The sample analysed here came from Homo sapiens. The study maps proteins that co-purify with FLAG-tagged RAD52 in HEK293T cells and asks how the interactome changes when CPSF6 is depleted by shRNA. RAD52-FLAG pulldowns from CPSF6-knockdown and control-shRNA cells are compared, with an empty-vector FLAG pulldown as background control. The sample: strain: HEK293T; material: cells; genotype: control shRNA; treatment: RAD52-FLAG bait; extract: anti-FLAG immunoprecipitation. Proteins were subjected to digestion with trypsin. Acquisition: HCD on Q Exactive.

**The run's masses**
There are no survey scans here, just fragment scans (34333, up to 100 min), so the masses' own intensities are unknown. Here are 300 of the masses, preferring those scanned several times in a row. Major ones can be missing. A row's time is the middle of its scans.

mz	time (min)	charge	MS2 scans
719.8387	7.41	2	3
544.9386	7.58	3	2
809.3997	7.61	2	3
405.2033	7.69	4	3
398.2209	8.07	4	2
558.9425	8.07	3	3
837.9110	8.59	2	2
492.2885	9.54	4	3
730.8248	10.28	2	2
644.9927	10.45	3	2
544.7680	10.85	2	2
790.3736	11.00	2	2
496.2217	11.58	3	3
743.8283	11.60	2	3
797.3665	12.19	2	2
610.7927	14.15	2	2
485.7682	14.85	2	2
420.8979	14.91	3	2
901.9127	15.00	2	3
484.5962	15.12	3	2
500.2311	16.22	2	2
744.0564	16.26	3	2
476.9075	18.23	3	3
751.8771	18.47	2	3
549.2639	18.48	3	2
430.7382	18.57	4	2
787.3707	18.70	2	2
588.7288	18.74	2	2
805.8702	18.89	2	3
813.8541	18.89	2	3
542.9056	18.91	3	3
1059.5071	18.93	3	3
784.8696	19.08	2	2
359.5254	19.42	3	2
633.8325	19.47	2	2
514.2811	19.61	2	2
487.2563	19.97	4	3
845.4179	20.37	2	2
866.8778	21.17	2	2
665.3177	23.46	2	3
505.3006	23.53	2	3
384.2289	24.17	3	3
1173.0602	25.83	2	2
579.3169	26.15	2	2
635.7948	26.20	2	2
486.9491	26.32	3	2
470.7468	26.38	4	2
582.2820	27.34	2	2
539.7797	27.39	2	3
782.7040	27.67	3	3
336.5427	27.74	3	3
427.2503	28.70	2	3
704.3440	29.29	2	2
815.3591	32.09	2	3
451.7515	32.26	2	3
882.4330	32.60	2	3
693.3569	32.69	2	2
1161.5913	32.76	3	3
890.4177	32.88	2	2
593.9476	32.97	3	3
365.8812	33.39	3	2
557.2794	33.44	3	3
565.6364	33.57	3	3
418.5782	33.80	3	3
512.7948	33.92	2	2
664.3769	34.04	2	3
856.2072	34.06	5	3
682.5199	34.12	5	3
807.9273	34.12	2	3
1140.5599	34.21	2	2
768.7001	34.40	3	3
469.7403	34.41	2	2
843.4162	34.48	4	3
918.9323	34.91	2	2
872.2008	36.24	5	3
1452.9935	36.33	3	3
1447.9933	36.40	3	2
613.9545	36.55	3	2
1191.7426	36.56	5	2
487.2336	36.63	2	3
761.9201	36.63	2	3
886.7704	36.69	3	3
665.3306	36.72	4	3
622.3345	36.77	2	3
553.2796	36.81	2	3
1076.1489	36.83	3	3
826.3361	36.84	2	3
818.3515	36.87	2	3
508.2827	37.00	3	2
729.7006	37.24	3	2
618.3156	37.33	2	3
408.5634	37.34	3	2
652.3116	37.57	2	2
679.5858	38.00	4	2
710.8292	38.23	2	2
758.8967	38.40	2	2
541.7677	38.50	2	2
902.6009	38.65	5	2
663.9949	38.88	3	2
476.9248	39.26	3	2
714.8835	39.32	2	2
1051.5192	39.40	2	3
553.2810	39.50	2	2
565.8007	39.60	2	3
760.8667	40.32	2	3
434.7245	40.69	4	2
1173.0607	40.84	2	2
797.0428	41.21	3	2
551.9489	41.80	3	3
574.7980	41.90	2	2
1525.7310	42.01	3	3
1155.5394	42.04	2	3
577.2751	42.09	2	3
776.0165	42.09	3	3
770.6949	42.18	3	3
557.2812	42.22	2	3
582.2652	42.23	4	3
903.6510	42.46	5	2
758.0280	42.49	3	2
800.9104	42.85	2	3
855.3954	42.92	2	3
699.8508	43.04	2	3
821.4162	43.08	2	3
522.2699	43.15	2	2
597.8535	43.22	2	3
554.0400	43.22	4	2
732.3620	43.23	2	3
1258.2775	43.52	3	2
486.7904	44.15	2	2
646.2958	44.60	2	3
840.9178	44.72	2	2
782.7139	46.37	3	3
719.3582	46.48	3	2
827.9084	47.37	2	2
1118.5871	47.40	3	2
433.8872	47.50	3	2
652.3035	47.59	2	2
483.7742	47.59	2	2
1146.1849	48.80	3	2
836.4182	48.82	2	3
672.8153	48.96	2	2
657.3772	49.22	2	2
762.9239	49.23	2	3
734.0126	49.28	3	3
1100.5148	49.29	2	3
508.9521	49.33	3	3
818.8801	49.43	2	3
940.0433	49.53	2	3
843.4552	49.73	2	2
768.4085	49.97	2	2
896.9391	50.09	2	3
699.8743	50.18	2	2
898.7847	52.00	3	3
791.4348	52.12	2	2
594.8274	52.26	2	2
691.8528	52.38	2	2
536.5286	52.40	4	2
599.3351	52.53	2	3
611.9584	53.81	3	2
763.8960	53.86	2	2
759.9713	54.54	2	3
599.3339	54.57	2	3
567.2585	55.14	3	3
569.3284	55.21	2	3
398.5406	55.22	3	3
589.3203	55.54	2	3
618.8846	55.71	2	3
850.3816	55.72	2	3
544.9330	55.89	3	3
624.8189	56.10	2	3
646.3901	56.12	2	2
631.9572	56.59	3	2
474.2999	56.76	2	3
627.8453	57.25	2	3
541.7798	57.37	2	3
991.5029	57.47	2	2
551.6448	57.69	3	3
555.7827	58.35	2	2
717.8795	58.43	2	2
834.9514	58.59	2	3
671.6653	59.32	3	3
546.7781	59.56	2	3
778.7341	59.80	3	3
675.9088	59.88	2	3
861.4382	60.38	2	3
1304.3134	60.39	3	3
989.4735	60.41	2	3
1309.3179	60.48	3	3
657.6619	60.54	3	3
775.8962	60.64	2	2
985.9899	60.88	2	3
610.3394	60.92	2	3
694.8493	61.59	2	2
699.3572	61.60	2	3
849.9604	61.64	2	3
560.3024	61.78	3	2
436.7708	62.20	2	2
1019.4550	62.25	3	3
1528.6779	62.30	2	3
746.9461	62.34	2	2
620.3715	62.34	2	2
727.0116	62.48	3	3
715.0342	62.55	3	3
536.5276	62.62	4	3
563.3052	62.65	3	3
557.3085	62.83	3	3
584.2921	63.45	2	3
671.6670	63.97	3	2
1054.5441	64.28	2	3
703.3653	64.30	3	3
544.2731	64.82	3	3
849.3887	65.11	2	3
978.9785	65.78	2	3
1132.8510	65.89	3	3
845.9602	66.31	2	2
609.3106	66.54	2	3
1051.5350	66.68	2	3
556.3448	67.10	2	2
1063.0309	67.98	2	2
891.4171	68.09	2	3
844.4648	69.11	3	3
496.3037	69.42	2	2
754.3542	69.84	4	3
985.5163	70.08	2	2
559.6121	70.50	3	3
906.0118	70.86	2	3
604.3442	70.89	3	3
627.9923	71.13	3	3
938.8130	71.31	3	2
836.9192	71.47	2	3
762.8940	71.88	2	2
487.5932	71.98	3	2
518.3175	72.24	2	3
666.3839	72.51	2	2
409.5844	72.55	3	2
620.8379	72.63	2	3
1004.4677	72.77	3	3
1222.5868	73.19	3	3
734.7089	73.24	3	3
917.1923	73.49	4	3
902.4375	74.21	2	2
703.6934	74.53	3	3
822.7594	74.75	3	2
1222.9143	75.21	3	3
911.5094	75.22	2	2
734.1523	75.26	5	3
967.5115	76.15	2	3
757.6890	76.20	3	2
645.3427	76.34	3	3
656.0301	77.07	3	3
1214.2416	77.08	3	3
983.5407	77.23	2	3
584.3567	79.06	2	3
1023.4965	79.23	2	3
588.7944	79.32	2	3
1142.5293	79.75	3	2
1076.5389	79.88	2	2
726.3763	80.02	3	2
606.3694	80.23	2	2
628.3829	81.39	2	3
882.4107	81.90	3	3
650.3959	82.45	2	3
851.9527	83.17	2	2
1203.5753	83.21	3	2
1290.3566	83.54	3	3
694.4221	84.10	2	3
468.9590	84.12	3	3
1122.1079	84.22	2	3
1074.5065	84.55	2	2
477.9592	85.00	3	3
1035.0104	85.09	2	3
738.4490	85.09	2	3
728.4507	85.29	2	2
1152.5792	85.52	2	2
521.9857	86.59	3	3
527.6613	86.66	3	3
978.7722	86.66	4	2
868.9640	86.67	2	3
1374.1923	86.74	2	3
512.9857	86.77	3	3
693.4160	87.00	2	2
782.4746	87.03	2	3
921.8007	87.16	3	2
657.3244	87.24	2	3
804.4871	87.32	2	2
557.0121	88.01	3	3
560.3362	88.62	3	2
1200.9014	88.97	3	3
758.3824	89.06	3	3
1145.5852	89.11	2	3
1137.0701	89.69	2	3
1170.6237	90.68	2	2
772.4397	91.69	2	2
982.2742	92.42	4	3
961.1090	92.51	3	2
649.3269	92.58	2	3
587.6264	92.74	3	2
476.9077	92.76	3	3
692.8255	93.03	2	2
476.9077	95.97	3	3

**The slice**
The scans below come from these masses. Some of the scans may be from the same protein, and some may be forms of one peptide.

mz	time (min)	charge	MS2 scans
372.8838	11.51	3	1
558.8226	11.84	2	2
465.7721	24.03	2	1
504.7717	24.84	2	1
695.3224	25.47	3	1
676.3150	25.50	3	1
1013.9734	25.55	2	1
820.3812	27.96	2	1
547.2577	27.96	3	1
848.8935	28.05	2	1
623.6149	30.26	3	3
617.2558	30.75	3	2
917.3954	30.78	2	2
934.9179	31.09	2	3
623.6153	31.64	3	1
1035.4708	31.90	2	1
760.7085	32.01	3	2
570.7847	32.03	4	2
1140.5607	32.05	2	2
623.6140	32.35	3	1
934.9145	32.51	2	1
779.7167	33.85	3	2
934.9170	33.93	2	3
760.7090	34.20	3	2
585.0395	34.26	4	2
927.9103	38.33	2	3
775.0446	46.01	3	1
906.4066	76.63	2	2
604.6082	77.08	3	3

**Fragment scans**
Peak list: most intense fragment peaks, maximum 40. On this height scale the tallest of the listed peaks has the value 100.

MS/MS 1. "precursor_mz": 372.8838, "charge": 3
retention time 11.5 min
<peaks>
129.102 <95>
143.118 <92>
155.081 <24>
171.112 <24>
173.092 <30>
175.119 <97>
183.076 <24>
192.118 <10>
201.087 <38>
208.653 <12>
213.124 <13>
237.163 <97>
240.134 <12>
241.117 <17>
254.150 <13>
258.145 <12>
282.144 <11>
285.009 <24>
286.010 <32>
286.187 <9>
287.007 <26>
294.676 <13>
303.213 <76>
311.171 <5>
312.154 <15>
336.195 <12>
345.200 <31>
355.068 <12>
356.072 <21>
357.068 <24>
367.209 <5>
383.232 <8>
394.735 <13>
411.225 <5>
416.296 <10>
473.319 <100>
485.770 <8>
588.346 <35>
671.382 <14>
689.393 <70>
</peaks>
Match: KEAVTDGLKR
Confidence in the match: 99%
Protein: DNA repair protein RAD52 homolog (RAD52, P43351)
Matched peaks: int(AV-CO) = 143.118 | int(AV) = 171.112 | int(EA-CO) = 173.092 | y1 = 175.119 | int(EA-H2O) = 183.076 | int(EA) = 201.087 | y3 2+ = 208.653 | y4 2+ = 237.163 | b2-H2O = 240.134 | b2-NH3 = 241.117 | b2 = 258.145 | y2-NH3 = 286.187 | y5 2+ = 294.676 | y2 = 303.213 | b3-H2O = 311.171 | b3-NH3 = 312.154 | y6-H2O 2+ = 336.195 | y6 2+ = 345.200 | p-NH3 3+ = 367.209 | y7 2+ = 394.735 | b4-NH3 = 411.225 | y3 = 416.296 | y4 = 473.319 | y9-H2O 2+ = 485.770 | y5 = 588.346 | y6-H2O = 671.382 | y6 = 689.393

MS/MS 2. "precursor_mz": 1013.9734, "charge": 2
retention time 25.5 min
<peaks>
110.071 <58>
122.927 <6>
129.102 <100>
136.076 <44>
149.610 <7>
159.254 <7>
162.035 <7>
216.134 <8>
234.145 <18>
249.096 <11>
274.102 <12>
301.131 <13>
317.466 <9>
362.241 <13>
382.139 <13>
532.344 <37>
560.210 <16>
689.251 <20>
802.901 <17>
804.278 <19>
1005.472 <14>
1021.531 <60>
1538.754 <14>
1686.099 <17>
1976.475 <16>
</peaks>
Match: DGSYHEDVGYGVSEGLKSK
Confidence in the match: 90%
Protein: DNA repair protein RAD52 homolog (RAD52, P43351)
Matched peaks: immonium H = 110.071 | y1-H2O = 129.102 | immonium Y = 136.076 | y2-H2O = 216.134 | y2 = 234.145 | int(SEG) = 274.102 | int(YH) = 301.131 | y3 = 362.241 | int(HED) = 382.139 | y5 = 532.344 | b5 = 560.210 | b6 = 689.251 | y15 2+ = 802.901 | b7 = 804.278

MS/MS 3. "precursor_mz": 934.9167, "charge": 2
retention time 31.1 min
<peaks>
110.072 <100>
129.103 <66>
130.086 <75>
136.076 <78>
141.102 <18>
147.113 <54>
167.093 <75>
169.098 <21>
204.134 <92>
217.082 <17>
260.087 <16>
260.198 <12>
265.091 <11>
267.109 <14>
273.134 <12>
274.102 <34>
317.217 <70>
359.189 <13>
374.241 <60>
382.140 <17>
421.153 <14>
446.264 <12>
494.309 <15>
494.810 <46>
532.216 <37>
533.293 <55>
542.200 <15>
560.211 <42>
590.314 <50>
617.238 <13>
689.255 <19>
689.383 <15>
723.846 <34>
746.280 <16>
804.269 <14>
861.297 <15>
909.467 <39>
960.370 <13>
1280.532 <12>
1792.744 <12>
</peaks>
Match: DGSYHED(+57.02)VGYGVSEGLK
Confidence in the match: 45%
Other possibilities: DGSYHE(+57.02)DVGYGVSEGLK (25%)
The doubt is over which residue is modified.
Protein: DNA repair protein RAD52 homolog (RAD52, P43351), if the peptide is right
Matched peaks under the best match: immonium H = 110.072 | y1-H2O = 129.103 | y1-NH3 = 130.086 | immonium Y = 136.076 | y1 = 147.113 | int(SE) = 217.082 | b3 = 260.087 | y2 = 260.198 | int(HE) = 267.109 | int(SEG) = 274.102 | y3 = 317.217 | y4 = 446.264 | a5 = 532.216 | y5 = 533.293 | b5-H2O = 542.200 | b5 = 560.211 | b6 = 689.255 | y7 = 689.383 | y13 2+ = 723.846 | b7 = 861.297 | y9 = 909.467 | b8 = 960.370

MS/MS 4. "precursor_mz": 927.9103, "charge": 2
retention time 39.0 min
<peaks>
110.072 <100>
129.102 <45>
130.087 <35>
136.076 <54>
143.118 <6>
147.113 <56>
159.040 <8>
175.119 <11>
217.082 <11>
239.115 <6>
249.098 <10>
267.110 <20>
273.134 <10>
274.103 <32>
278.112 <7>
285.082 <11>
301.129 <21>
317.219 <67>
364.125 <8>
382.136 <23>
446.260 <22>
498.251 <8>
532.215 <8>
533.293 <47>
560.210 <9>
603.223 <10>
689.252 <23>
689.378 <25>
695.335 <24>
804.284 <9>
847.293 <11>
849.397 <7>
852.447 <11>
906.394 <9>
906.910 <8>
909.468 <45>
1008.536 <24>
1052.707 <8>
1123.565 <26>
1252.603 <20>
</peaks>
Match: (+43.01)-DGSYHEDVGYGVSEGLK
Confidence in the match: 85%
Protein: DNA repair protein RAD52 homolog (RAD52, P43351)
Matched peaks: immonium H = 110.072 | y1-H2O = 129.102 | y1-NH3 = 130.087 | immonium Y = 136.076 | y1 = 147.113 | b1 = 159.040 | int(SE) = 217.082 | int(HE-CO) = 239.115 | int(HE-H2O) = 249.098 | int(HE) = 267.110 | int(YH-CO) = 273.134 | int(SEG) = 274.103 | int(GYG) = 278.112 | b3-H2O = 285.082 | int(YH) = 301.129 | y3 = 317.219 | int(HED-H2O) = 364.125 | int(HED) = 382.136 | y4 = 446.260 | y5 = 533.293 | y7 = 689.378 | y13 2+ = 695.335 | b7 = 847.293 | y8 = 852.447 | y9 = 909.468 | y10 = 1008.536 | y11 = 1123.565 | y12 = 1252.603

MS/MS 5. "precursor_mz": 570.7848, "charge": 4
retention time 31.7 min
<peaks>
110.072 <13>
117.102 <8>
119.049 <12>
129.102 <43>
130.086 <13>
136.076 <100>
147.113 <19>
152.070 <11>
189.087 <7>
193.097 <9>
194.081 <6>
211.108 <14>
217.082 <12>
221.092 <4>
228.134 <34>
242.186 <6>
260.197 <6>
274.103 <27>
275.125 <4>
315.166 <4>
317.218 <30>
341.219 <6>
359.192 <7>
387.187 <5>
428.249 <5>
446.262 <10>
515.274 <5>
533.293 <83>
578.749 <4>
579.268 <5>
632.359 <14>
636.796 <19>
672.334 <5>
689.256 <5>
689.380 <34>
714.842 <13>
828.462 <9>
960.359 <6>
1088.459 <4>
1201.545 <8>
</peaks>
Against scan 4, this peptide measures about 425.30 Da heavier. The peaks in common include scan 4's y1, y3, y4, y5 and y7.
Match: VQLKDGSYHEDVGYGVSEGLK
Confidence in the match: 99%
Protein: DNA repair protein RAD52 homolog (RAD52, P43351)
Matched peaks: immonium H = 110.072 | y1-H2O = 129.102 | y1-NH3 = 130.086 | immonium Y = 136.076 | y1 = 147.113 | int(SE-CO) = 189.087 | int(GY-CO) = 193.097 | b2-NH3 = 211.108 | int(SE) = 217.082 | int(GY) = 221.092 | b2 = 228.134 | y2-H2O = 242.186 | y2 = 260.197 | int(SEG) = 274.103 | y3 = 317.218 | b3 = 341.219 | int(SEGL) = 387.187 | y4-H2O = 428.249 | y4 = 446.262 | y5 = 533.293 | y6 = 632.359 | b11 2+ = 636.796 | y7 = 689.380 | b13 2+ = 714.842

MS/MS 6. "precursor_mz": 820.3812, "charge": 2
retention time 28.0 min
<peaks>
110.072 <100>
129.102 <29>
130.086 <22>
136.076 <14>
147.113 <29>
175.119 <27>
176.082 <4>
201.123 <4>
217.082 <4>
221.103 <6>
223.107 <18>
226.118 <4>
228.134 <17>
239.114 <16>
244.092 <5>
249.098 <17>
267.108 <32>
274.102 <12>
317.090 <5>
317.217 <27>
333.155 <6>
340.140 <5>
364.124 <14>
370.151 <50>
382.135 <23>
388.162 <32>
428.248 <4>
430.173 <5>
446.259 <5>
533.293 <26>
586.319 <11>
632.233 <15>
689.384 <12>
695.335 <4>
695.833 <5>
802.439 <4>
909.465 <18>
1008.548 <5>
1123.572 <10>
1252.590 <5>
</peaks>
Against scan 5, the neutral mass is about 640.36 Da lighter. Recurring here: that scan's y1, y3, y4, y5 and y7.
Match: SYHEDVGYGVSEGLK
Confidence in the match: 99%
Protein: DNA repair protein RAD52 homolog (RAD52, P43351)
Matched peaks: immonium H = 110.072 | y1-H2O = 129.102 | y1-NH3 = 130.086 | immonium Y = 136.076 | y1 = 147.113 | int(SE) = 217.082 | a2 = 223.107 | int(HE-CO) = 239.114 | int(HE-H2O) = 249.098 | int(HE) = 267.108 | int(SEG) = 274.102 | y3 = 317.217 | int(HED-H2O) = 364.124 | b3-H2O = 370.151 | int(HED) = 382.135 | b3 = 388.162 | y4-H2O = 428.248 | int(YHE) = 430.173 | y4 = 446.259 | y5 = 533.293 | b5 = 632.233 | y7 = 689.384 | y13 2+ = 695.335 | y13 2+ 13C = 695.833 | y9 = 909.465 | y10 = 1008.548 | y11 = 1123.572 | y12 = 1252.590

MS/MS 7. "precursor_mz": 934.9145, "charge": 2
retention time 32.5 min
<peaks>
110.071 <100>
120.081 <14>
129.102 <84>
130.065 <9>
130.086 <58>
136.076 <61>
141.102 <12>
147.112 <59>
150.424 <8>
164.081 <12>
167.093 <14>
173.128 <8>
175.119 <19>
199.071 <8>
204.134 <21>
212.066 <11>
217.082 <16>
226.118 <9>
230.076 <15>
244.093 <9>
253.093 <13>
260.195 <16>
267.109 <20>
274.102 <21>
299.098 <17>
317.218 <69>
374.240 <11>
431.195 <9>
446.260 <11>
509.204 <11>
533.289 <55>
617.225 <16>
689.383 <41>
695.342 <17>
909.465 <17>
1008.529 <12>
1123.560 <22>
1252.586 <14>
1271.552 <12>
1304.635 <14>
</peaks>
Against scan 4, the neutral mass is about 14.01 Da heavier. The peaks in common include scan 4's y4, y5, y7, y9, y10, y11, y12 and y13 2+.
Match: (+57.02)-DGSYHEDVGYGVSEGLK
Confidence in the match: 70%
Protein: DNA repair protein RAD52 homolog (RAD52, P43351), if the peptide is right
Matched peaks: immonium H = 110.071 | y1-H2O = 129.102 | y1-NH3 = 130.086 | immonium Y = 136.076 | y1 = 147.112 | int(SE-H2O) = 199.071 | b2-H2O = 212.066 | int(SE) = 217.082 | b2 = 230.076 | y2 = 260.195 | int(HE) = 267.109 | int(SEG) = 274.102 | b3-H2O = 299.098 | y3 = 317.218 | y4 = 446.260 | b9 2+ = 509.204 | y5 = 533.289 | b5 = 617.225 | y7 = 689.383 | y13 2+ = 695.342 | y9 = 909.465 | y10 = 1008.529 | y11 = 1123.560 | y12 = 1252.586

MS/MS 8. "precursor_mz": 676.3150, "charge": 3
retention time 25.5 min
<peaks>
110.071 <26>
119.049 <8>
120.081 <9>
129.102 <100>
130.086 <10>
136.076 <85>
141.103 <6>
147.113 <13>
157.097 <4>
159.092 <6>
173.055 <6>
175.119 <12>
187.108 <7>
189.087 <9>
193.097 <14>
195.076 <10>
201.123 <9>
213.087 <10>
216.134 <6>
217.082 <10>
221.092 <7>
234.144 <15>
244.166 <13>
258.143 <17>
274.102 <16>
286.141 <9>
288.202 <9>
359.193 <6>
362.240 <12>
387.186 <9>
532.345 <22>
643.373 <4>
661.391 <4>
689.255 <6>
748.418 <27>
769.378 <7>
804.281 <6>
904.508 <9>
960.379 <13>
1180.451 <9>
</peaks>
The same neutral mass as scan 2, at another charge and at about the same time. Recurring here: that scan's b6, b7, y2, y3 and y5.
Match: DGSYHEDVGYGVSEGLKSK
Confidence in the match: 99%
Protein: DNA repair protein RAD52 homolog (RAD52, P43351)
Matched peaks: immonium H = 110.071 | y1-H2O = 129.102 | y1-NH3 = 130.086 | immonium Y = 136.076 | y1 = 147.113 | int(VG) = 157.097 | b2 = 173.055 | int(VS) = 187.108 | int(SE-CO) = 189.087 | int(GY-CO) = 193.097 | y2-H2O = 216.134 | int(SE) = 217.082 | int(GY) = 221.092 | y2 = 234.144 | int(SEG) = 274.102 | y3 = 362.240 | int(SEGL) = 387.186 | y5 = 532.345 | y6-H2O = 643.373 | y6 = 661.391 | b6 = 689.255 | y7 = 748.418 | b7 = 804.281 | y9 = 904.508 | b9 = 960.379 | b11 = 1180.451

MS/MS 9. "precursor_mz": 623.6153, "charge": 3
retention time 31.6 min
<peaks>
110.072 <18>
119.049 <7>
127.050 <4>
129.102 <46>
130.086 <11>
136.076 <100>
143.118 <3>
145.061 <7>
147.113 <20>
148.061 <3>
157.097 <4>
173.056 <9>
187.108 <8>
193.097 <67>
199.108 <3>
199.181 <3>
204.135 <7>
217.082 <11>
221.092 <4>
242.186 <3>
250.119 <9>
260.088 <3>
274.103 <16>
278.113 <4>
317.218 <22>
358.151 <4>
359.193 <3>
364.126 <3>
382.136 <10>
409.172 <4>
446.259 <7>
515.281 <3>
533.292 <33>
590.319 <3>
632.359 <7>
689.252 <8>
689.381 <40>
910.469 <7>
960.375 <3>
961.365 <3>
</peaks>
Match: unknown

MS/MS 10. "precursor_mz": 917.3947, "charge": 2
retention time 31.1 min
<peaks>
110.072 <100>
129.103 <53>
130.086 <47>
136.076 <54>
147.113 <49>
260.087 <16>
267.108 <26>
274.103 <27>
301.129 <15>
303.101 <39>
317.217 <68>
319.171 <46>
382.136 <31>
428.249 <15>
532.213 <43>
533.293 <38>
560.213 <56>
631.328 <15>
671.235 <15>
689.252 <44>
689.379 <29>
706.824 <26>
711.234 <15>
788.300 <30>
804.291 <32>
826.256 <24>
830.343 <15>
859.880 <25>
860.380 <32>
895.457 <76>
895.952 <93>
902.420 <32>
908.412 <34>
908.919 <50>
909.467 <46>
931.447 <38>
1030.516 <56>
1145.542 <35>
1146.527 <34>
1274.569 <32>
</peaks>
Against scan 4, this peptide measures about 21.03 Da lighter. Recurring here: that scan's y1, y3, y5, y7 and y9. Moved by the same mass: scan 4's b7 to 826.256.
Match: DGSYHEDVGYGVSEGLK + a sodium ion in place of a proton (+21.982 Da) (site open)
Confidence in the match: 90%
Protein: DNA repair protein RAD52 homolog (RAD52, P43351)
Matched peaks: immonium H = 110.072 | y1-H2O = 129.103 | y1-NH3 = 130.086 | immonium Y = 136.076 | y1 = 147.113 | b3 = 260.087 | int(HE) = 267.108 | int(SEG) = 274.103 | int(YH) = 301.129 | y3 = 317.217 | y4-H2O = 428.249 | a5 = 532.213 | y5 = 533.293 | b5 = 560.213 | b6-H2O = 671.235 | b6 = 689.252 | y7 = 689.379 | b7 = 826.256 | y16 2+ = 859.880 | y16 2+ 13C = 860.380 | y9 = 909.467 | y11 = 1145.542 | y12 = 1274.569

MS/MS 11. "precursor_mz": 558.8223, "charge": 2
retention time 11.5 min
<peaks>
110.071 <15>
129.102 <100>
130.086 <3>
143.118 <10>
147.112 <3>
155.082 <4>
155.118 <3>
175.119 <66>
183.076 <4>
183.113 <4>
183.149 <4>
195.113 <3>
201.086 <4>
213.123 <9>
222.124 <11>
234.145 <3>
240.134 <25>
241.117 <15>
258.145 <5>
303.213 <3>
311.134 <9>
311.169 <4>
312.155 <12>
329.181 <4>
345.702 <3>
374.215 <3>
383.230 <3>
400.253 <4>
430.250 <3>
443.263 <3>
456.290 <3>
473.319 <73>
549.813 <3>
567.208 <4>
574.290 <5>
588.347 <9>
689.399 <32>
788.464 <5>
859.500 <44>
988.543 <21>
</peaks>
Same neutral mass as scan 1, in a different charge state and at about the same time. Recurring here: that scan's b2, y1, y2, y4, y5 and y6.
Match: KEAVTDGLKR
Confidence in the match: 99%
Protein: DNA repair protein RAD52 homolog (RAD52, P43351)
Matched peaks: y1 = 175.119 | int(EA-H2O) = 183.076 | int(EA) = 201.086 | b2-H2O = 240.134 | b2-NH3 = 241.117 | b2 = 258.145 | y2 = 303.213 | b3-H2O = 311.169 | b3-NH3 = 312.155 | b3 = 329.181 | y8 2+ = 430.250 | y4-NH3 = 456.290 | y4 = 473.319 | p-H2O 2+ = 549.813 | y5 = 588.347 | y6 = 689.399 | y7 = 788.464 | y8 = 859.500 | y9 = 988.543

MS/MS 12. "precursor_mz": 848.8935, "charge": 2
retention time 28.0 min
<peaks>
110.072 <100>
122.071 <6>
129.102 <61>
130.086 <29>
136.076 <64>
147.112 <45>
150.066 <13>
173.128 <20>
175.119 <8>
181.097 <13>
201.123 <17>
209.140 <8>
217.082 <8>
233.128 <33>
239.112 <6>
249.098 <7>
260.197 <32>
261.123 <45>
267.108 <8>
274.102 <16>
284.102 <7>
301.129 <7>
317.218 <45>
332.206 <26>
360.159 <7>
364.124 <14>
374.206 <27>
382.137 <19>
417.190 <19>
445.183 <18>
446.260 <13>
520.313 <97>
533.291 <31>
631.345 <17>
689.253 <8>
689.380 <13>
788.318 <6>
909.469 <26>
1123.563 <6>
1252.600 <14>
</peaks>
Compared with scan 6, the neutral mass is about 57.02 Da heavier. The peaks in common include that scan's y1, y3, y4, y5, y7, y9, y11 and y12. Moved by the same mass: scan 6's b3 to 445.183 (b4 here), b5 to 689.253 (b6 here).
Match: GSYHEDVGYGVSEGLK
Confidence in the match: 99%
Protein: DNA repair protein RAD52 homolog (RAD52, P43351)
Matched peaks: immonium H = 110.072 | y1-H2O = 129.102 | y1-NH3 = 130.086 | immonium Y = 136.076 | y1 = 147.112 | int(SE) = 217.082 | int(HE-CO) = 239.112 | int(HE-H2O) = 249.098 | y2 = 260.197 | int(HE) = 267.108 | int(SEG) = 274.102 | int(YH) = 301.129 | y3 = 317.218 | int(HED-H2O) = 364.124 | int(HED) = 382.137 | a4 = 417.190 | b4 = 445.183 | y4 = 446.260 | y5 = 533.291 | b6 = 689.253 | y7 = 689.380 | b7 = 788.318 | y9 = 909.469 | y11 = 1123.563 | y12 = 1252.600

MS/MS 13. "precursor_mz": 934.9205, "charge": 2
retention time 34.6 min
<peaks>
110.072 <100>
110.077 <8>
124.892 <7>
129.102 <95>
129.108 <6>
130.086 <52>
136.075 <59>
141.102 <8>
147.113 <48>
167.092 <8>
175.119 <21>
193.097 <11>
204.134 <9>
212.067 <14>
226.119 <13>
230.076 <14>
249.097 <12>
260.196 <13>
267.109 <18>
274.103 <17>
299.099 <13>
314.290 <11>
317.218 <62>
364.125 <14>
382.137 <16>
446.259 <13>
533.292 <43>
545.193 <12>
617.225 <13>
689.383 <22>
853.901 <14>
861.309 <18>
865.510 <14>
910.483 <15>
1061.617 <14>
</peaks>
Relative to scan 4, the neutral mass is about 14.02 Da heavier. Recurring here: scan 4's y1, y3, y4, y5 and y7. Shifted by that mass: scan 4's b7 to 861.309.
Match: (+57.02)-DGSYHEDVGYGVSEGLK
Confidence in the match: 70%
Protein: DNA repair protein RAD52 homolog (RAD52, P43351), if the peptide is right
Matched peaks: immonium H = 110.072 | y1-H2O = 129.102 | y1-NH3 = 130.086 | immonium Y = 136.075 | y1 = 147.113 | b2-H2O = 212.067 | b2 = 230.076 | int(HE-H2O) = 249.097 | y2 = 260.196 | int(HE) = 267.109 | int(SEG) = 274.103 | b3-H2O = 299.099 | y3 = 317.218 | int(HED-H2O) = 364.125 | int(HED) = 382.137 | y4 = 446.259 | y5 = 533.292 | b5 = 617.225 | y7 = 689.383 | b7 = 861.309

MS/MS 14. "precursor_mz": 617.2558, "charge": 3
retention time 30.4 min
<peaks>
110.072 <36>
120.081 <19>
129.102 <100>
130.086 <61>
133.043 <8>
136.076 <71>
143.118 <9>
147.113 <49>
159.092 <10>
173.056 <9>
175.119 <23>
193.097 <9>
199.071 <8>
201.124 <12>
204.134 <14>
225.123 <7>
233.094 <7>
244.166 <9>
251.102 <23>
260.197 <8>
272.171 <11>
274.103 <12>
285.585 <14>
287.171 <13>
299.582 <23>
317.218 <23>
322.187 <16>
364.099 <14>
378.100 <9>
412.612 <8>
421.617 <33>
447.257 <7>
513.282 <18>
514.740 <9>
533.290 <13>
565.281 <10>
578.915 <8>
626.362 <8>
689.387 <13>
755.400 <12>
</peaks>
Compared with scan 4, this peptide measures about 5.06 Da lighter. Recurring here: scan 4's y1, y3, y5 and y7.
Match: DGSYHEDVGYGVSEGLK with a calcium ion in place of two protons (+37.947 Da); the site is not settled
Confidence in the match: 90%
Protein: DNA repair protein RAD52 homolog (RAD52, P43351)
Matched peaks: immonium H = 110.072 | y1-H2O = 129.102 | y1-NH3 = 130.086 | immonium Y = 136.076 | y1 = 147.113 | b2 = 173.056 | int(SY-H2O) = 233.094 | int(SY) = 251.102 | y2 = 260.197 | int(SEG) = 274.103 | y3 = 317.218 | b6 2+ = 364.099 | b7-H2O 2+ = 412.612 | b7 2+ = 421.617 | y5 = 533.290 | y16 3+ = 578.915 | y7 = 689.387

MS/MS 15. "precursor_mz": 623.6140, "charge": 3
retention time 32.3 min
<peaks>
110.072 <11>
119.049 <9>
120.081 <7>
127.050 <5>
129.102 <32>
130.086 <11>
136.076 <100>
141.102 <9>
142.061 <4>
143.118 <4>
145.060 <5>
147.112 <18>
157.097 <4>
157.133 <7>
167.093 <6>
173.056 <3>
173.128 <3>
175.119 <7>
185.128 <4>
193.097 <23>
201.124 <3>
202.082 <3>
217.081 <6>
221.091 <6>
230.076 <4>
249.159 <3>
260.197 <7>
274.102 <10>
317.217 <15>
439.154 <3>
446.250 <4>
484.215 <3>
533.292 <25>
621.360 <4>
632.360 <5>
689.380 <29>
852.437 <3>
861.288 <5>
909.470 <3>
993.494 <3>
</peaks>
Compared with scan 4, this peptide measures about 14.01 Da heavier. Recurring here: that scan's y1, y3, y5, y7, y8 and y9. Shifted by that mass: that scan's b1 to 173.056.
Match: (+57.02)-DGSYHEDVGYGVSEGLK
Confidence in the match: 85%
Protein: DNA repair protein RAD52 homolog (RAD52, P43351)
Matched peaks: immonium H = 110.072 | y1-H2O = 129.102 | y1-NH3 = 130.086 | immonium Y = 136.076 | a1 = 145.060 | y1 = 147.112 | int(VG) = 157.097 | b1 = 173.056 | int(GY-CO) = 193.097 | a2 = 202.082 | int(SE) = 217.081 | int(GY) = 221.091 | b2 = 230.076 | y2 = 260.197 | int(SEG) = 274.102 | y3 = 317.217 | y5 = 533.292 | y6 = 632.360 | y7 = 689.380 | y8 = 852.437 | y9 = 909.470

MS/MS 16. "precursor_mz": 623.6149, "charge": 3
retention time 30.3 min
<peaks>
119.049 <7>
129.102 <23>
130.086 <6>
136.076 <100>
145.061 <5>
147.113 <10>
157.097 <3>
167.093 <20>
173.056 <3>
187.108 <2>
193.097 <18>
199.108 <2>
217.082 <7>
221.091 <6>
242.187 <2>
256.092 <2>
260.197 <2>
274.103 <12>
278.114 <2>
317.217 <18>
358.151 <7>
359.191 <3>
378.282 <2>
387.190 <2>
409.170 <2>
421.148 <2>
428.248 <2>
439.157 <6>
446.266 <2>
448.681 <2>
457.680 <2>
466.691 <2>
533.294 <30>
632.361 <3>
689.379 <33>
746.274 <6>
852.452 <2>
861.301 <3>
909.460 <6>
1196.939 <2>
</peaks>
The same precursor as scan 15, but 2 min earlier. The peaks in common include scan 15's y1, y2, y3, y5, y6, y7, y8 and y9.
Match: (+57.02)-DGSYHEDVGYGVSEGLK
Confidence in the match: 55%
Other possibilities: DGSYH(+57.02)EDVGYGVSEGLK (15%)
The doubt is over which residue is modified.
Protein: DNA repair protein RAD52 homolog (RAD52, P43351), if the peptide is right
Matched peaks under the best match: y1-H2O = 129.102 | y1-NH3 = 130.086 | immonium Y = 136.076 | a1 = 145.061 | y1 = 147.113 | int(VG) = 157.097 | b1 = 173.056 | int(VS) = 187.108 | int(GY-CO) = 193.097 | int(SE) = 217.082 | int(GY) = 221.091 | y2-H2O = 242.187 | int(SEG-H2O) = 256.092 | y2 = 260.197 | int(SEG) = 274.103 | int(GYG) = 278.114 | y3 = 317.217 | int(SEGL) = 387.190 | y4-H2O = 428.248 | y4 = 446.266 | y5 = 533.294 | y6 = 632.361 | y7 = 689.379 | b6 = 746.274 | y8 = 852.452 | b7 = 861.301 | y9 = 909.460

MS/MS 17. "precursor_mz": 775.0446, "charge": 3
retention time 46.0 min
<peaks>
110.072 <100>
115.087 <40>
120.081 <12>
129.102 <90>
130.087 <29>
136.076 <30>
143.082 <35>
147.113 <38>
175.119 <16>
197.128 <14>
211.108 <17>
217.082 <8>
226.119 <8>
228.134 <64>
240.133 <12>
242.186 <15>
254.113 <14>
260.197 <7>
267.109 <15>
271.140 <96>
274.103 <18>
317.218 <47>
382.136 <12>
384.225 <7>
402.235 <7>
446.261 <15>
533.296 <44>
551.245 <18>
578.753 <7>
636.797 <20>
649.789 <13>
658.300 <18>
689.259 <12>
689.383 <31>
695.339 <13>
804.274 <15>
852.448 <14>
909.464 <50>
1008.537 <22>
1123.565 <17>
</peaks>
Relative to scan 5, this peptide measures about 43.00 Da heavier. Shared peaks include scan 5's y1, y2, y3, y4, y5 and y7. Shifted by that mass, divided by the ion's charge: that scan's b2 to 271.140, b3 to 384.225, b11 2+ to 658.300.
Match: (+43.01)-VQLKDGSYHEDVGYGVSEGLK
Confidence in the match: 85%
Protein: DNA repair protein RAD52 homolog (RAD52, P43351)
Matched peaks: immonium H = 110.072 | a1 = 115.087 | y1-H2O = 129.102 | y1-NH3 = 130.087 | immonium Y = 136.076 | b1 = 143.082 | y1 = 147.113 | int(SE) = 217.082 | y2-H2O = 242.186 | b2-NH3 = 254.113 | y2 = 260.197 | int(HE) = 267.109 | b2 = 271.140 | int(SEG) = 274.103 | y3 = 317.218 | int(HED) = 382.136 | b3 = 384.225 | y4 = 446.261 | y5 = 533.296 | b11-NH3 2+ = 649.789 | b11 2+ = 658.300 | y7 = 689.383 | y13 2+ = 695.339 | y8 = 852.448 | y9 = 909.464 | y10 = 1008.537 | y11 = 1123.565

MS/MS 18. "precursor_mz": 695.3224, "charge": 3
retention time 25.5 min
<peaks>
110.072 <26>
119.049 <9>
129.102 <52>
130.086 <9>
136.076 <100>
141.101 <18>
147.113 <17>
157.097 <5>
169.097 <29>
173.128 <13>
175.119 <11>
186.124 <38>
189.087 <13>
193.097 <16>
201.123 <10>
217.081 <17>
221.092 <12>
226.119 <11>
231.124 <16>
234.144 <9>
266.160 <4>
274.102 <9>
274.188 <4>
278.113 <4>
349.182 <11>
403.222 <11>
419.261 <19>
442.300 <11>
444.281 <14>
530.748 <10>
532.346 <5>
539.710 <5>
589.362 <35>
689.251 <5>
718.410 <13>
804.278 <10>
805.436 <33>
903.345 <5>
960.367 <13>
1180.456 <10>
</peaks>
Relative to scan 2, the neutral mass is about 57.01 Da heavier. The peaks in common include that scan's b6, b7 and y2. Shifted by that mass: that scan's y3 to 419.261, y5 to 589.362.
Match: DGSYHEDVGYGVSEGLK(+57.02)SK
Confidence in the match: 90%
Protein: DNA repair protein RAD52 homolog (RAD52, P43351)
Matched peaks: immonium H = 110.072 | y1-H2O = 129.102 | y1-NH3 = 130.086 | immonium Y = 136.076 | y1 = 147.113 | int(VG) = 157.097 | int(SE-CO) = 189.087 | int(GY-CO) = 193.097 | int(SE) = 217.081 | int(GY) = 221.092 | y2 = 234.144 | int(SEG) = 274.102 | int(GYG) = 278.113 | y7 2+ = 403.222 | y3 = 419.261 | y4 = 532.346 | y5 = 589.362 | b6 = 689.251 | y6 = 718.410 | b7 = 804.278 | y7 = 805.436 | b8 = 903.345 | b9 = 960.367 | b11 = 1180.456

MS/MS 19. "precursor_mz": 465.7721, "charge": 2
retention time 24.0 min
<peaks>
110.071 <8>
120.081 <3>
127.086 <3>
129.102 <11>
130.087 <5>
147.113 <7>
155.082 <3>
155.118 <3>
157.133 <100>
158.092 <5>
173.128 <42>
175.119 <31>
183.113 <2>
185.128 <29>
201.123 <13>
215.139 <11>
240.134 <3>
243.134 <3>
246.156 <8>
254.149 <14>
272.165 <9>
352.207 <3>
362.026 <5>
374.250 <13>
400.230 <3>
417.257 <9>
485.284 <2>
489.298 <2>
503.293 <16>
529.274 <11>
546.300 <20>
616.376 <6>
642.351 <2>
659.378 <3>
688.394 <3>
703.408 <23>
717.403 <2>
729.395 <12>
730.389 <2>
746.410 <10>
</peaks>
Match: ALSLEK(+43.01)AR
Confidence in the match: 65%
Other possibilities: (+43.01)-ALSLEKAR (25%)
The doubt is over which residue is modified.
Protein: DNA repair protein RAD52 homolog (RAD52, P43351)
Matched peaks under the best match: a2 = 157.133 | y1-NH3 = 158.092 | int(LS-CO) = 173.128 | y1 = 175.119 | int(LS-H2O) = 183.113 | b2 = 185.128 | int(LS) = 201.123 | int(LE-CO) = 215.139 | int(LE) = 243.134 | y2 = 246.156 | b3-H2O = 254.149 | y3-NH3 = 400.230 | y3 = 417.257 | y4-NH3 = 529.274 | y4 = 546.300 | y5-NH3 = 642.351 | y5 = 659.378 | y6-NH3 = 729.395 | y6 = 746.410

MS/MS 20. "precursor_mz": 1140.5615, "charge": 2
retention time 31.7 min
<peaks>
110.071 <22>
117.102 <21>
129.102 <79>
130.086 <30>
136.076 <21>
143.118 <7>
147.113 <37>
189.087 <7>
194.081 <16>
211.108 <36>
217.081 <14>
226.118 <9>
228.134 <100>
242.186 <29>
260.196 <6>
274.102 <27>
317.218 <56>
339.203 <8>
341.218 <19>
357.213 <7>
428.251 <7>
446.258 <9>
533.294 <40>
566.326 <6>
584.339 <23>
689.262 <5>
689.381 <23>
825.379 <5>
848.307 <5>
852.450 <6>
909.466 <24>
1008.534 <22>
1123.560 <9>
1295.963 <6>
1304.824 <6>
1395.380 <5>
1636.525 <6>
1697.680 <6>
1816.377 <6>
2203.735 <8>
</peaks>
The same neutral mass as scan 5, in a different charge state and at about the same time. Recurring here: that scan's b2, b3, y1, y2, y3, y4, y5 and y7.
Match: VQLKDGSYHEDVGYGVSEGLK
Confidence in the match: 99%
Protein: DNA repair protein RAD52 homolog (RAD52, P43351)
Matched peaks: immonium H = 110.071 | y1-H2O = 129.102 | y1-NH3 = 130.086 | immonium Y = 136.076 | y1 = 147.113 | int(SE-CO) = 189.087 | b2-NH3 = 211.108 | int(SE) = 217.081 | b2 = 228.134 | y2-H2O = 242.186 | y2 = 260.196 | int(SEG) = 274.102 | y3 = 317.218 | b3 = 341.218 | int(LKD) = 357.213 | y4-H2O = 428.251 | y4 = 446.258 | y5 = 533.294 | b5-H2O = 566.326 | b5 = 584.339 | y7 = 689.381 | y8 = 852.450 | y9 = 909.466 | y10 = 1008.534 | y11 = 1123.560

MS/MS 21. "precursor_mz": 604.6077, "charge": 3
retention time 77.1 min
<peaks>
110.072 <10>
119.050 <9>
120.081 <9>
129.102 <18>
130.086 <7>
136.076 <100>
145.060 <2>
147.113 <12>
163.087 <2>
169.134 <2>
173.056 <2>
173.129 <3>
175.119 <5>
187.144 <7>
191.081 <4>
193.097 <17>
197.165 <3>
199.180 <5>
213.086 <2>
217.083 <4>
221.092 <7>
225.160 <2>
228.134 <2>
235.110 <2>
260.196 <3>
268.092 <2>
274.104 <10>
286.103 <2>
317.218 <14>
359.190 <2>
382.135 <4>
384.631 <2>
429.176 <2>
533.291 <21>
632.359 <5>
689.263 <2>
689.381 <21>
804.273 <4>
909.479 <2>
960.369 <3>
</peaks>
Against scan 15, this peptide measures about 57.02 Da lighter. Shared peaks include that scan's y1, y2, y3, y5, y6 and y7. Moved by the same mass: scan 15's b2 to 173.056.
Match: DGSYHEDVGYGVSEGLK
Confidence in the match: 99%
Protein: DNA repair protein RAD52 homolog (RAD52, P43351)
Matched peaks: immonium H = 110.072 | y1-H2O = 129.102 | y1-NH3 = 130.086 | immonium Y = 136.076 | a2 = 145.060 | y1 = 147.113 | b2 = 173.056 | int(GY-CO) = 193.097 | int(SE) = 217.083 | int(GY) = 221.092 | y2 = 260.196 | int(SEG) = 274.104 | y3 = 317.218 | int(HED) = 382.135 | y5 = 533.291 | y6 = 632.359 | y7 = 689.381 | b7 = 804.273 | b9 = 960.369

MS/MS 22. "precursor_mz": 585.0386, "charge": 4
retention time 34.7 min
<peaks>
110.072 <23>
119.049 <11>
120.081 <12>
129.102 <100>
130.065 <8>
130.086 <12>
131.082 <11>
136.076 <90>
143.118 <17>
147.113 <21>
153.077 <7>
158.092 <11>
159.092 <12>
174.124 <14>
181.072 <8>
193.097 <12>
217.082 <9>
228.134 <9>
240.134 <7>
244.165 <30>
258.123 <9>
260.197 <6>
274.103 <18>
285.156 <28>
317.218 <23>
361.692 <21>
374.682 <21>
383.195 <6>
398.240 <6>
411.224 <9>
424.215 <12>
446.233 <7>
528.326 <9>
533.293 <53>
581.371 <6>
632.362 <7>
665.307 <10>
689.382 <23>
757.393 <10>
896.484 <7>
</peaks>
Match: (+57.02)-VQLKDGSYHEDVGYGVSEGLK
Confidence in the match: 40%
Protein: DNA repair protein RAD52 homolog (RAD52, P43351), if the peptide is right
Matched peaks: immonium H = 110.072 | a1 = 129.102 | y1-NH3 = 130.086 | immonium Y = 136.076 | y1 = 147.113 | int(SE) = 217.082 | y2 = 260.197 | int(SEG) = 274.103 | b2 = 285.156 | y3 = 317.218 | b3 = 398.240 | y9-H2O 2+ = 446.233 | y5 = 533.293 | y6 = 632.362 | b11 2+ = 665.307 | y7 = 689.382

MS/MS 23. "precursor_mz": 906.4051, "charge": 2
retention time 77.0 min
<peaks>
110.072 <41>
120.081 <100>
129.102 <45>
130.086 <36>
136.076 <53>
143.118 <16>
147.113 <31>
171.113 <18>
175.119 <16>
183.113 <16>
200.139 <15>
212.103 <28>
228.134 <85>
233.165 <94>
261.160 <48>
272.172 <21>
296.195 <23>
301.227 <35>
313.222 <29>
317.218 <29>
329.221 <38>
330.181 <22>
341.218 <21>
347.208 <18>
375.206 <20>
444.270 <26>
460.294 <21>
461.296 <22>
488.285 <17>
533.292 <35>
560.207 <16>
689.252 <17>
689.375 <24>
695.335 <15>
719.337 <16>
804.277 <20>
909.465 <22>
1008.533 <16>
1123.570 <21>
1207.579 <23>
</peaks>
Same neutral mass as scan 21, in a different charge state and at about the same time. Recurring here: scan 21's b7, y1, y3, y5 and y7.
Match: DGSYHEDVGYGVSEGLK
Confidence in the match: 99%
Protein: DNA repair protein RAD52 homolog (RAD52, P43351)
Matched peaks: immonium H = 110.072 | y1-H2O = 129.102 | y1-NH3 = 130.086 | immonium Y = 136.076 | y1 = 147.113 | y3 = 317.218 | y5 = 533.292 | b5 = 560.207 | b6 = 689.252 | y7 = 689.375 | y13 2+ = 695.335 | b7 = 804.277 | y9 = 909.465 | y10 = 1008.533 | y11 = 1123.570

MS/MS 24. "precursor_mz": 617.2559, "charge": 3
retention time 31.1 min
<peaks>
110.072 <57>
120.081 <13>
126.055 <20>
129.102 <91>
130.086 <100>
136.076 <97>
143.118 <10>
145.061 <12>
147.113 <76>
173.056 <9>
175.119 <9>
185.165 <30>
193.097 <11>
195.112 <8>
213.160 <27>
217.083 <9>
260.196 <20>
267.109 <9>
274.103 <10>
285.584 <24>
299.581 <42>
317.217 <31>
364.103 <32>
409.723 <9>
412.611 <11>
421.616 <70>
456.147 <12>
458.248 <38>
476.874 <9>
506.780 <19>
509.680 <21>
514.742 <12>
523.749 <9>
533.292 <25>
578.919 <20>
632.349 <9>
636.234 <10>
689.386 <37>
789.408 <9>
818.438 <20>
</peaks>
The same precursor as scan 14. A modification may sit on another residue here, which would move the fragments between the two sites. Shared peaks include that scan's b6 2+, b7 2+, y1, y2, y3, y5 and y7.
Match: DGSYHEDVGYGVSEGLK, carrying a calcium ion in place of two protons (+37.947 Da) at an undetermined site
Confidence in the match: 90%
Protein: DNA repair protein RAD52 homolog (RAD52, P43351)
Matched peaks: immonium H = 110.072 | y1-H2O = 129.102 | y1-NH3 = 130.086 | immonium Y = 136.076 | int(GS) = 145.061 | y1 = 147.113 | int(SE) = 217.083 | y2 = 260.196 | int(HE) = 267.109 | int(SEG) = 274.103 | b5 2+ = 299.581 | y3 = 317.217 | b6 2+ = 364.103 | b7-H2O 2+ = 412.611 | b7 2+ = 421.616 | y5 = 533.292 | y7 = 689.386

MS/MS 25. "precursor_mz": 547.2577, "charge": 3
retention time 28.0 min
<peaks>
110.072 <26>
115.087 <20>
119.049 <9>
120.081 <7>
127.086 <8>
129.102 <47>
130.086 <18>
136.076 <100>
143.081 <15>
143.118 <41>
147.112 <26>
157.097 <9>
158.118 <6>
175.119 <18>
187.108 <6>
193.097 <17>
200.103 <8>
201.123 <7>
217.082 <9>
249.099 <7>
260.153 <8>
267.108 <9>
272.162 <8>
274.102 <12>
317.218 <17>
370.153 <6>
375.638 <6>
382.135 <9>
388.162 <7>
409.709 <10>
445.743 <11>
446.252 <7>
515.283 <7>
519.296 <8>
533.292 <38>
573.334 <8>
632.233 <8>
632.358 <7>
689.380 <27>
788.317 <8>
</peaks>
The same neutral mass as scan 6, in a different charge state and at about the same time. The peaks in common include that scan's b3, b5, y1, y3, y5 and y7.
Match: SYHEDVGYGVSEGLK
Confidence in the match: 99%
Protein: DNA repair protein RAD52 homolog (RAD52, P43351)
Matched peaks: immonium H = 110.072 | y1-H2O = 129.102 | y1-NH3 = 130.086 | immonium Y = 136.076 | y1 = 147.112 | int(VG) = 157.097 | int(VS) = 187.108 | int(SE) = 217.082 | int(HE-H2O) = 249.099 | int(HE) = 267.108 | int(SEG) = 274.102 | y3 = 317.218 | b3-H2O = 370.153 | int(HED) = 382.135 | b3 = 388.162 | y5-H2O = 515.283 | y5 = 533.292 | b5 = 632.233 | y6 = 632.358 | y7 = 689.380 | b7 = 788.317

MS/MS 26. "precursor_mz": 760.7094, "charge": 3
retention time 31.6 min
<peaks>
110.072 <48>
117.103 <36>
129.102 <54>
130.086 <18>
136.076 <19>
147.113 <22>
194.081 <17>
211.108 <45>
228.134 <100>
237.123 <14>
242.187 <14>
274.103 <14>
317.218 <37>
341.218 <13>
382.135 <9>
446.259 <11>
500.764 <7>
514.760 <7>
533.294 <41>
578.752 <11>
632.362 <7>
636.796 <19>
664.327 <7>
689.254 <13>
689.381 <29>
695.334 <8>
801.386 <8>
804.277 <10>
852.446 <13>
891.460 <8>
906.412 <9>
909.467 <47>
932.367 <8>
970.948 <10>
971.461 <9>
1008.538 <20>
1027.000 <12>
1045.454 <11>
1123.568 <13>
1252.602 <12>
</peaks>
Same neutral mass as scan 20, at another charge and at about the same time. The peaks in common include that scan's y3, y4, y5, y7, y8, y9, y10 and y11.
Match: VQLKDGSYHEDVGYGVSEGLK
Confidence in the match: 99%
Protein: DNA repair protein RAD52 homolog (RAD52, P43351)
Matched peaks: immonium H = 110.072 | y1-H2O = 129.102 | y1-NH3 = 130.086 | immonium Y = 136.076 | y1 = 147.113 | b2-NH3 = 211.108 | b2 = 228.134 | y2-H2O = 242.187 | int(SEG) = 274.103 | y3 = 317.218 | b3 = 341.218 | int(HED) = 382.135 | y4 = 446.259 | b9 2+ = 514.760 | y5 = 533.294 | y6 = 632.362 | b11 2+ = 636.796 | y7 = 689.381 | y13 2+ = 695.334 | y8 = 852.446 | b8 = 891.460 | y17 2+ = 906.412 | y9 = 909.467 | y10 = 1008.538 | y19 2+ = 1027.000 | y11 = 1123.568 | y12 = 1252.602

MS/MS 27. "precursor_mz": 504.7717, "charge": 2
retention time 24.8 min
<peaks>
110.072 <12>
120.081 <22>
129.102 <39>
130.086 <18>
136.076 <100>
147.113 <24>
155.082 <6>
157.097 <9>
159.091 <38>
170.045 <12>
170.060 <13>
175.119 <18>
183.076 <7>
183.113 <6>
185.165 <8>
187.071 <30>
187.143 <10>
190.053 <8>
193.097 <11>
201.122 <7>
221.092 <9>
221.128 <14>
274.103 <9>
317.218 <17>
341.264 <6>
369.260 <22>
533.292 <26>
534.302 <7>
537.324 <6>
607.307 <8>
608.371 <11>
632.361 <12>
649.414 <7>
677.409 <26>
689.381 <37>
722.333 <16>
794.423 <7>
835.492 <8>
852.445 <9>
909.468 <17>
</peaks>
Relative to scan 6, this peptide measures about 631.22 Da lighter. The peaks in common include that scan's y1, y3, y5, y7 and y9.
Match: VGYGVSEGLK
Confidence in the match: 99%
Protein: DNA repair protein RAD52 homolog (RAD52, P43351)
Matched peaks: a2 = 129.102 | y1-NH3 = 130.086 | immonium Y = 136.076 | y1 = 147.113 | b2 = 157.097 | int(EG) = 187.071 | int(GY-CO) = 193.097 | int(GY) = 221.092 | int(SEG) = 274.103 | y3 = 317.218 | y5 = 533.292 | y6 = 632.361 | y7 = 689.381 | y8 = 852.445 | y9 = 909.468

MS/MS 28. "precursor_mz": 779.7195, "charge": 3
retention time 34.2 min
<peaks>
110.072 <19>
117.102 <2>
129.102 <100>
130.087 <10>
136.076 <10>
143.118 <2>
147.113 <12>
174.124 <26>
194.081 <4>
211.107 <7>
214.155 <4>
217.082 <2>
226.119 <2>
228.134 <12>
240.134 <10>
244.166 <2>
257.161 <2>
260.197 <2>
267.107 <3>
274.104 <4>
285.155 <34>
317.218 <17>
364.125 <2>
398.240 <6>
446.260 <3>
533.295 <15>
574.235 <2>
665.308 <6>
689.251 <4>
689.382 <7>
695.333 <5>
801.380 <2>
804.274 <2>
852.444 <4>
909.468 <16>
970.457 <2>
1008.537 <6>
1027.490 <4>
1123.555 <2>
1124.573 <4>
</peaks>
Relative to scan 5, the neutral mass is about 57.03 Da heavier. Shared peaks include that scan's y1, y2, y3, y4, y5 and y7. Shifted by that mass, divided by the ion's charge: that scan's b2 to 285.155, b3 to 398.240, b11 2+ to 665.308.
Match: (+57.02)-VQLKDGSYHEDVGYGVSEGLK
Confidence in the match: 70%
Protein: DNA repair protein RAD52 homolog (RAD52, P43351), if the peptide is right
Matched peaks: immonium H = 110.072 | a1 = 129.102 | y1-NH3 = 130.087 | immonium Y = 136.076 | y1 = 147.113 | int(SE) = 217.082 | a2 = 257.161 | y2 = 260.197 | int(HE) = 267.107 | int(SEG) = 274.104 | b2 = 285.155 | y3 = 317.218 | b3 = 398.240 | y4 = 446.260 | y5 = 533.295 | b11 2+ = 665.308 | y7 = 689.382 | y13 2+ = 695.333 | y8 = 852.444 | y9 = 909.468 | y18 2+ = 970.457 | y10 = 1008.537 | y11 = 1123.555

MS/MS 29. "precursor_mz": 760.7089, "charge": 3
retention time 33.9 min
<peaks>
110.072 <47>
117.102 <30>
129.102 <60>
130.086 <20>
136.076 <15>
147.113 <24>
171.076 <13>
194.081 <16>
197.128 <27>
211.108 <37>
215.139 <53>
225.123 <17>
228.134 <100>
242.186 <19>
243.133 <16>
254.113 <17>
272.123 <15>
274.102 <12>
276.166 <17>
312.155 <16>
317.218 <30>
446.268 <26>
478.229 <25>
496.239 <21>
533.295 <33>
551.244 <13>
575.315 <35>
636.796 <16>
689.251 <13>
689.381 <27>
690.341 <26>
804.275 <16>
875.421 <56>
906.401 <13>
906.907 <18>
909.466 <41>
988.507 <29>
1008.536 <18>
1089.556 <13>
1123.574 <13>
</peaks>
The same precursor as scan 26, but 2 min later. Shared peaks include scan 26's b11 2+, y1, y3, y5, y7, y9, y10 and y17 2+.
Match: VQLKDGSYHEDVGYGVSEGLK
Confidence in the match: 99%
Protein: DNA repair protein RAD52 homolog (RAD52, P43351)
Matched peaks: immonium H = 110.072 | y1-H2O = 129.102 | y1-NH3 = 130.086 | immonium Y = 136.076 | y1 = 147.113 | b2-NH3 = 211.108 | b2 = 228.134 | y2-H2O = 242.186 | int(DVG) = 272.123 | int(SEG) = 274.102 | y3 = 317.218 | y5 = 533.295 | b11 2+ = 636.796 | y7 = 689.381 | y17 2+ = 906.401 | y17 2+ 13C = 906.907 | y9 = 909.466 | y10 = 1008.536

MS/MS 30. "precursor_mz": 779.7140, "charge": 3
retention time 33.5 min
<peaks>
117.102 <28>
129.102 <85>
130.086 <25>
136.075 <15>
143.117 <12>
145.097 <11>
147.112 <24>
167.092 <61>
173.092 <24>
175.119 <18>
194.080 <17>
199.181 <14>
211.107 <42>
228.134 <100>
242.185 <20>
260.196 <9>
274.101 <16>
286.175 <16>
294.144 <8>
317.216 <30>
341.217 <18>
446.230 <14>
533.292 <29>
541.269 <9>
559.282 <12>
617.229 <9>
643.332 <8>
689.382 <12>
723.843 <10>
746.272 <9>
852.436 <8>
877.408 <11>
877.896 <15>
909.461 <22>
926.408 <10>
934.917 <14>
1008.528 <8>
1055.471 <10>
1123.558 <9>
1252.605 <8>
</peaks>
Against scan 5, this peptide measures about 57.01 Da heavier. The peaks in common include scan 5's b2, b3, y1, y2, y3, y5 and y7.
Match: VQLKDGSYH(+57.02)EDVGYGVSEGLK
Confidence in the match: 85%
Protein: DNA repair protein RAD52 homolog (RAD52, P43351)
Matched peaks: y1-H2O = 129.102 | y1-NH3 = 130.086 | immonium Y = 136.075 | y1 = 147.112 | b2-NH3 = 211.107 | b2 = 228.134 | y2-H2O = 242.185 | y2 = 260.196 | int(SEG) = 274.101 | y3 = 317.216 | b3 = 341.217 | b8 2+ = 446.230 | y5 = 533.292 | y7 = 689.382 | y13 2+ = 723.843 | y8 = 852.436 | y16 2+ = 877.408 | y9 = 909.461 | y17-NH3 2+ = 926.408 | y17 2+ = 934.917 | y10 = 1008.528 | y11 = 1123.558 | y12 = 1252.605

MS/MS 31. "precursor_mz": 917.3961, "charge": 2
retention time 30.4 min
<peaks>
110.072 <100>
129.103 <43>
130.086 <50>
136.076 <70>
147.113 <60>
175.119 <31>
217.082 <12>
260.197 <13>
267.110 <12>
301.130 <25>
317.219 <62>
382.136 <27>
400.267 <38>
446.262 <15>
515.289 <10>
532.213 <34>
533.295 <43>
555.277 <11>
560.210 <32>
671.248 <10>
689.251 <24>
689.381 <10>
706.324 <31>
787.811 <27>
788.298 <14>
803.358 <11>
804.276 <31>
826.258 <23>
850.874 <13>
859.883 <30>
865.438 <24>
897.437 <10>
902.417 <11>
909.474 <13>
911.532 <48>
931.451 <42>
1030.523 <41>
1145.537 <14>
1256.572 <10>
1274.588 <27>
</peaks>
Match: no reliable match

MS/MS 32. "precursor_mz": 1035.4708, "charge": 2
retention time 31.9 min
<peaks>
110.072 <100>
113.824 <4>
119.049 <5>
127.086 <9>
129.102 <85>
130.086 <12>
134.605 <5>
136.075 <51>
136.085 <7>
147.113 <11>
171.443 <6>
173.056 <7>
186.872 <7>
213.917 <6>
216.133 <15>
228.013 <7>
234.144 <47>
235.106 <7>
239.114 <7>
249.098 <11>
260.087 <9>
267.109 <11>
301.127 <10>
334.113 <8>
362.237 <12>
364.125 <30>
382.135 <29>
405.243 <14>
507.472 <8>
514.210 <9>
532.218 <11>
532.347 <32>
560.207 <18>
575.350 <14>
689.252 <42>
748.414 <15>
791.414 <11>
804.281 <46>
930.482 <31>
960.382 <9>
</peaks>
Compared with scan 18, this peptide measures about 14.02 Da lighter. Recurring here: scan 18's b6, b7, b9, y1 and y2. Shifted by that mass: that scan's y3 to 405.243, y5 to 575.350, y7 to 791.414.
Match: DGSYHEDVGYGVSEGLK(+43.01)SK
Confidence in the match: 75%
Protein: DNA repair protein RAD52 homolog (RAD52, P43351), if the peptide is right
Matched peaks: immonium H = 110.072 | y1-H2O = 129.102 | y1-NH3 = 130.086 | immonium Y = 136.075 | y1 = 147.113 | b2 = 173.056 | y2-H2O = 216.133 | y2 = 234.144 | int(HE-CO) = 239.114 | int(HE-H2O) = 249.098 | b3 = 260.087 | int(HE) = 267.109 | int(YH) = 301.127 | int(HED-H2O) = 364.125 | int(HED) = 382.135 | y3 = 405.243 | b5 = 560.207 | y5 = 575.350 | b6 = 689.252 | y7 = 791.414 | b7 = 804.281 | y9-NH3 = 930.482 | b9 = 960.382

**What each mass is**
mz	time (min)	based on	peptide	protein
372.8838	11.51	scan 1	KEAVTDGLKR	RAD52
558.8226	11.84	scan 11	KEAVTDGLKR	RAD52
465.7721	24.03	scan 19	ALSLEK(+43.01)AR (site uncertain)	RAD52
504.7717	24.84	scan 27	VGYGVSEGLK	RAD52
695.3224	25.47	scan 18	DGSYHEDVGYGVSEGLK(+57.02)SK	RAD52
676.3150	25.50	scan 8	DGSYHEDVGYGVSEGLKSK	RAD52
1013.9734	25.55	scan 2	DGSYHEDVGYGVSEGLKSK	RAD52
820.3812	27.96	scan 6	SYHEDVGYGVSEGLK	RAD52
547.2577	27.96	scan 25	SYHEDVGYGVSEGLK	RAD52
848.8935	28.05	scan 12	GSYHEDVGYGVSEGLK	RAD52
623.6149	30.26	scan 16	(+57.02)-DGSYHEDVGYGVSEGLK (uncertain)	RAD52, if the peptide is right
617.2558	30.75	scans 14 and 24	DGSYHEDVGYGVSEGLK and a calcium ion in place of two protons (+37.947 Da), position not fixed by the fragments	RAD52
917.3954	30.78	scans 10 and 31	DGSYHEDVGYGVSEGLK plus a sodium ion in place of a proton (+21.982 Da), site not determined	RAD52
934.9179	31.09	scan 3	DGSYHED(+57.02)VGYGVSEGLK (only a guess)	RAD52, if the peptide is right
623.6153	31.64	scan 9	unknown	-
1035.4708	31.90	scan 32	DGSYHEDVGYGVSEGLK(+43.01)SK (uncertain)	RAD52, if the peptide is right
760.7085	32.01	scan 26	VQLKDGSYHEDVGYGVSEGLK	RAD52
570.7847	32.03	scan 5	VQLKDGSYHEDVGYGVSEGLK	RAD52
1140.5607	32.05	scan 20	VQLKDGSYHEDVGYGVSEGLK	RAD52
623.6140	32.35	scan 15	(+57.02)-DGSYHEDVGYGVSEGLK	RAD52
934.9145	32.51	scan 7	(+57.02)-DGSYHEDVGYGVSEGLK (uncertain)	RAD52, if the peptide is right
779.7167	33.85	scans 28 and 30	VQLKDGSYH(+57.02)EDVGYGVSEGLK	RAD52
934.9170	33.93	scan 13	(+57.02)-DGSYHEDVGYGVSEGLK (uncertain)	RAD52, if the peptide is right
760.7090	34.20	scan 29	VQLKDGSYHEDVGYGVSEGLK	RAD52
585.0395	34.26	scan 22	(+57.02)-VQLKDGSYHEDVGYGVSEGLK (only a guess)	RAD52, if the peptide is right
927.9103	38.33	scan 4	(+43.01)-DGSYHEDVGYGVSEGLK	RAD52
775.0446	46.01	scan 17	(+43.01)-VQLKDGSYHEDVGYGVSEGLK	RAD52
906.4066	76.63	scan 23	DGSYHEDVGYGVSEGLK	RAD52
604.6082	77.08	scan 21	DGSYHEDVGYGVSEGLK	RAD52

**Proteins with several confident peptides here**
- Scans 1, 2, 4, 5, 6, 8, 10, 11, 12, 14, 15, 17, 18, 19, 20, 21, 23, 24, 25, 26, 27, 29 and 30: 8 peptides of DNA repair protein RAD52 homolog (RAD52, P43351). These scans cover residues 113-153 of its 418 residues. Scans 3, 7, 13, 16, 22, 28 and 32 may belong here too.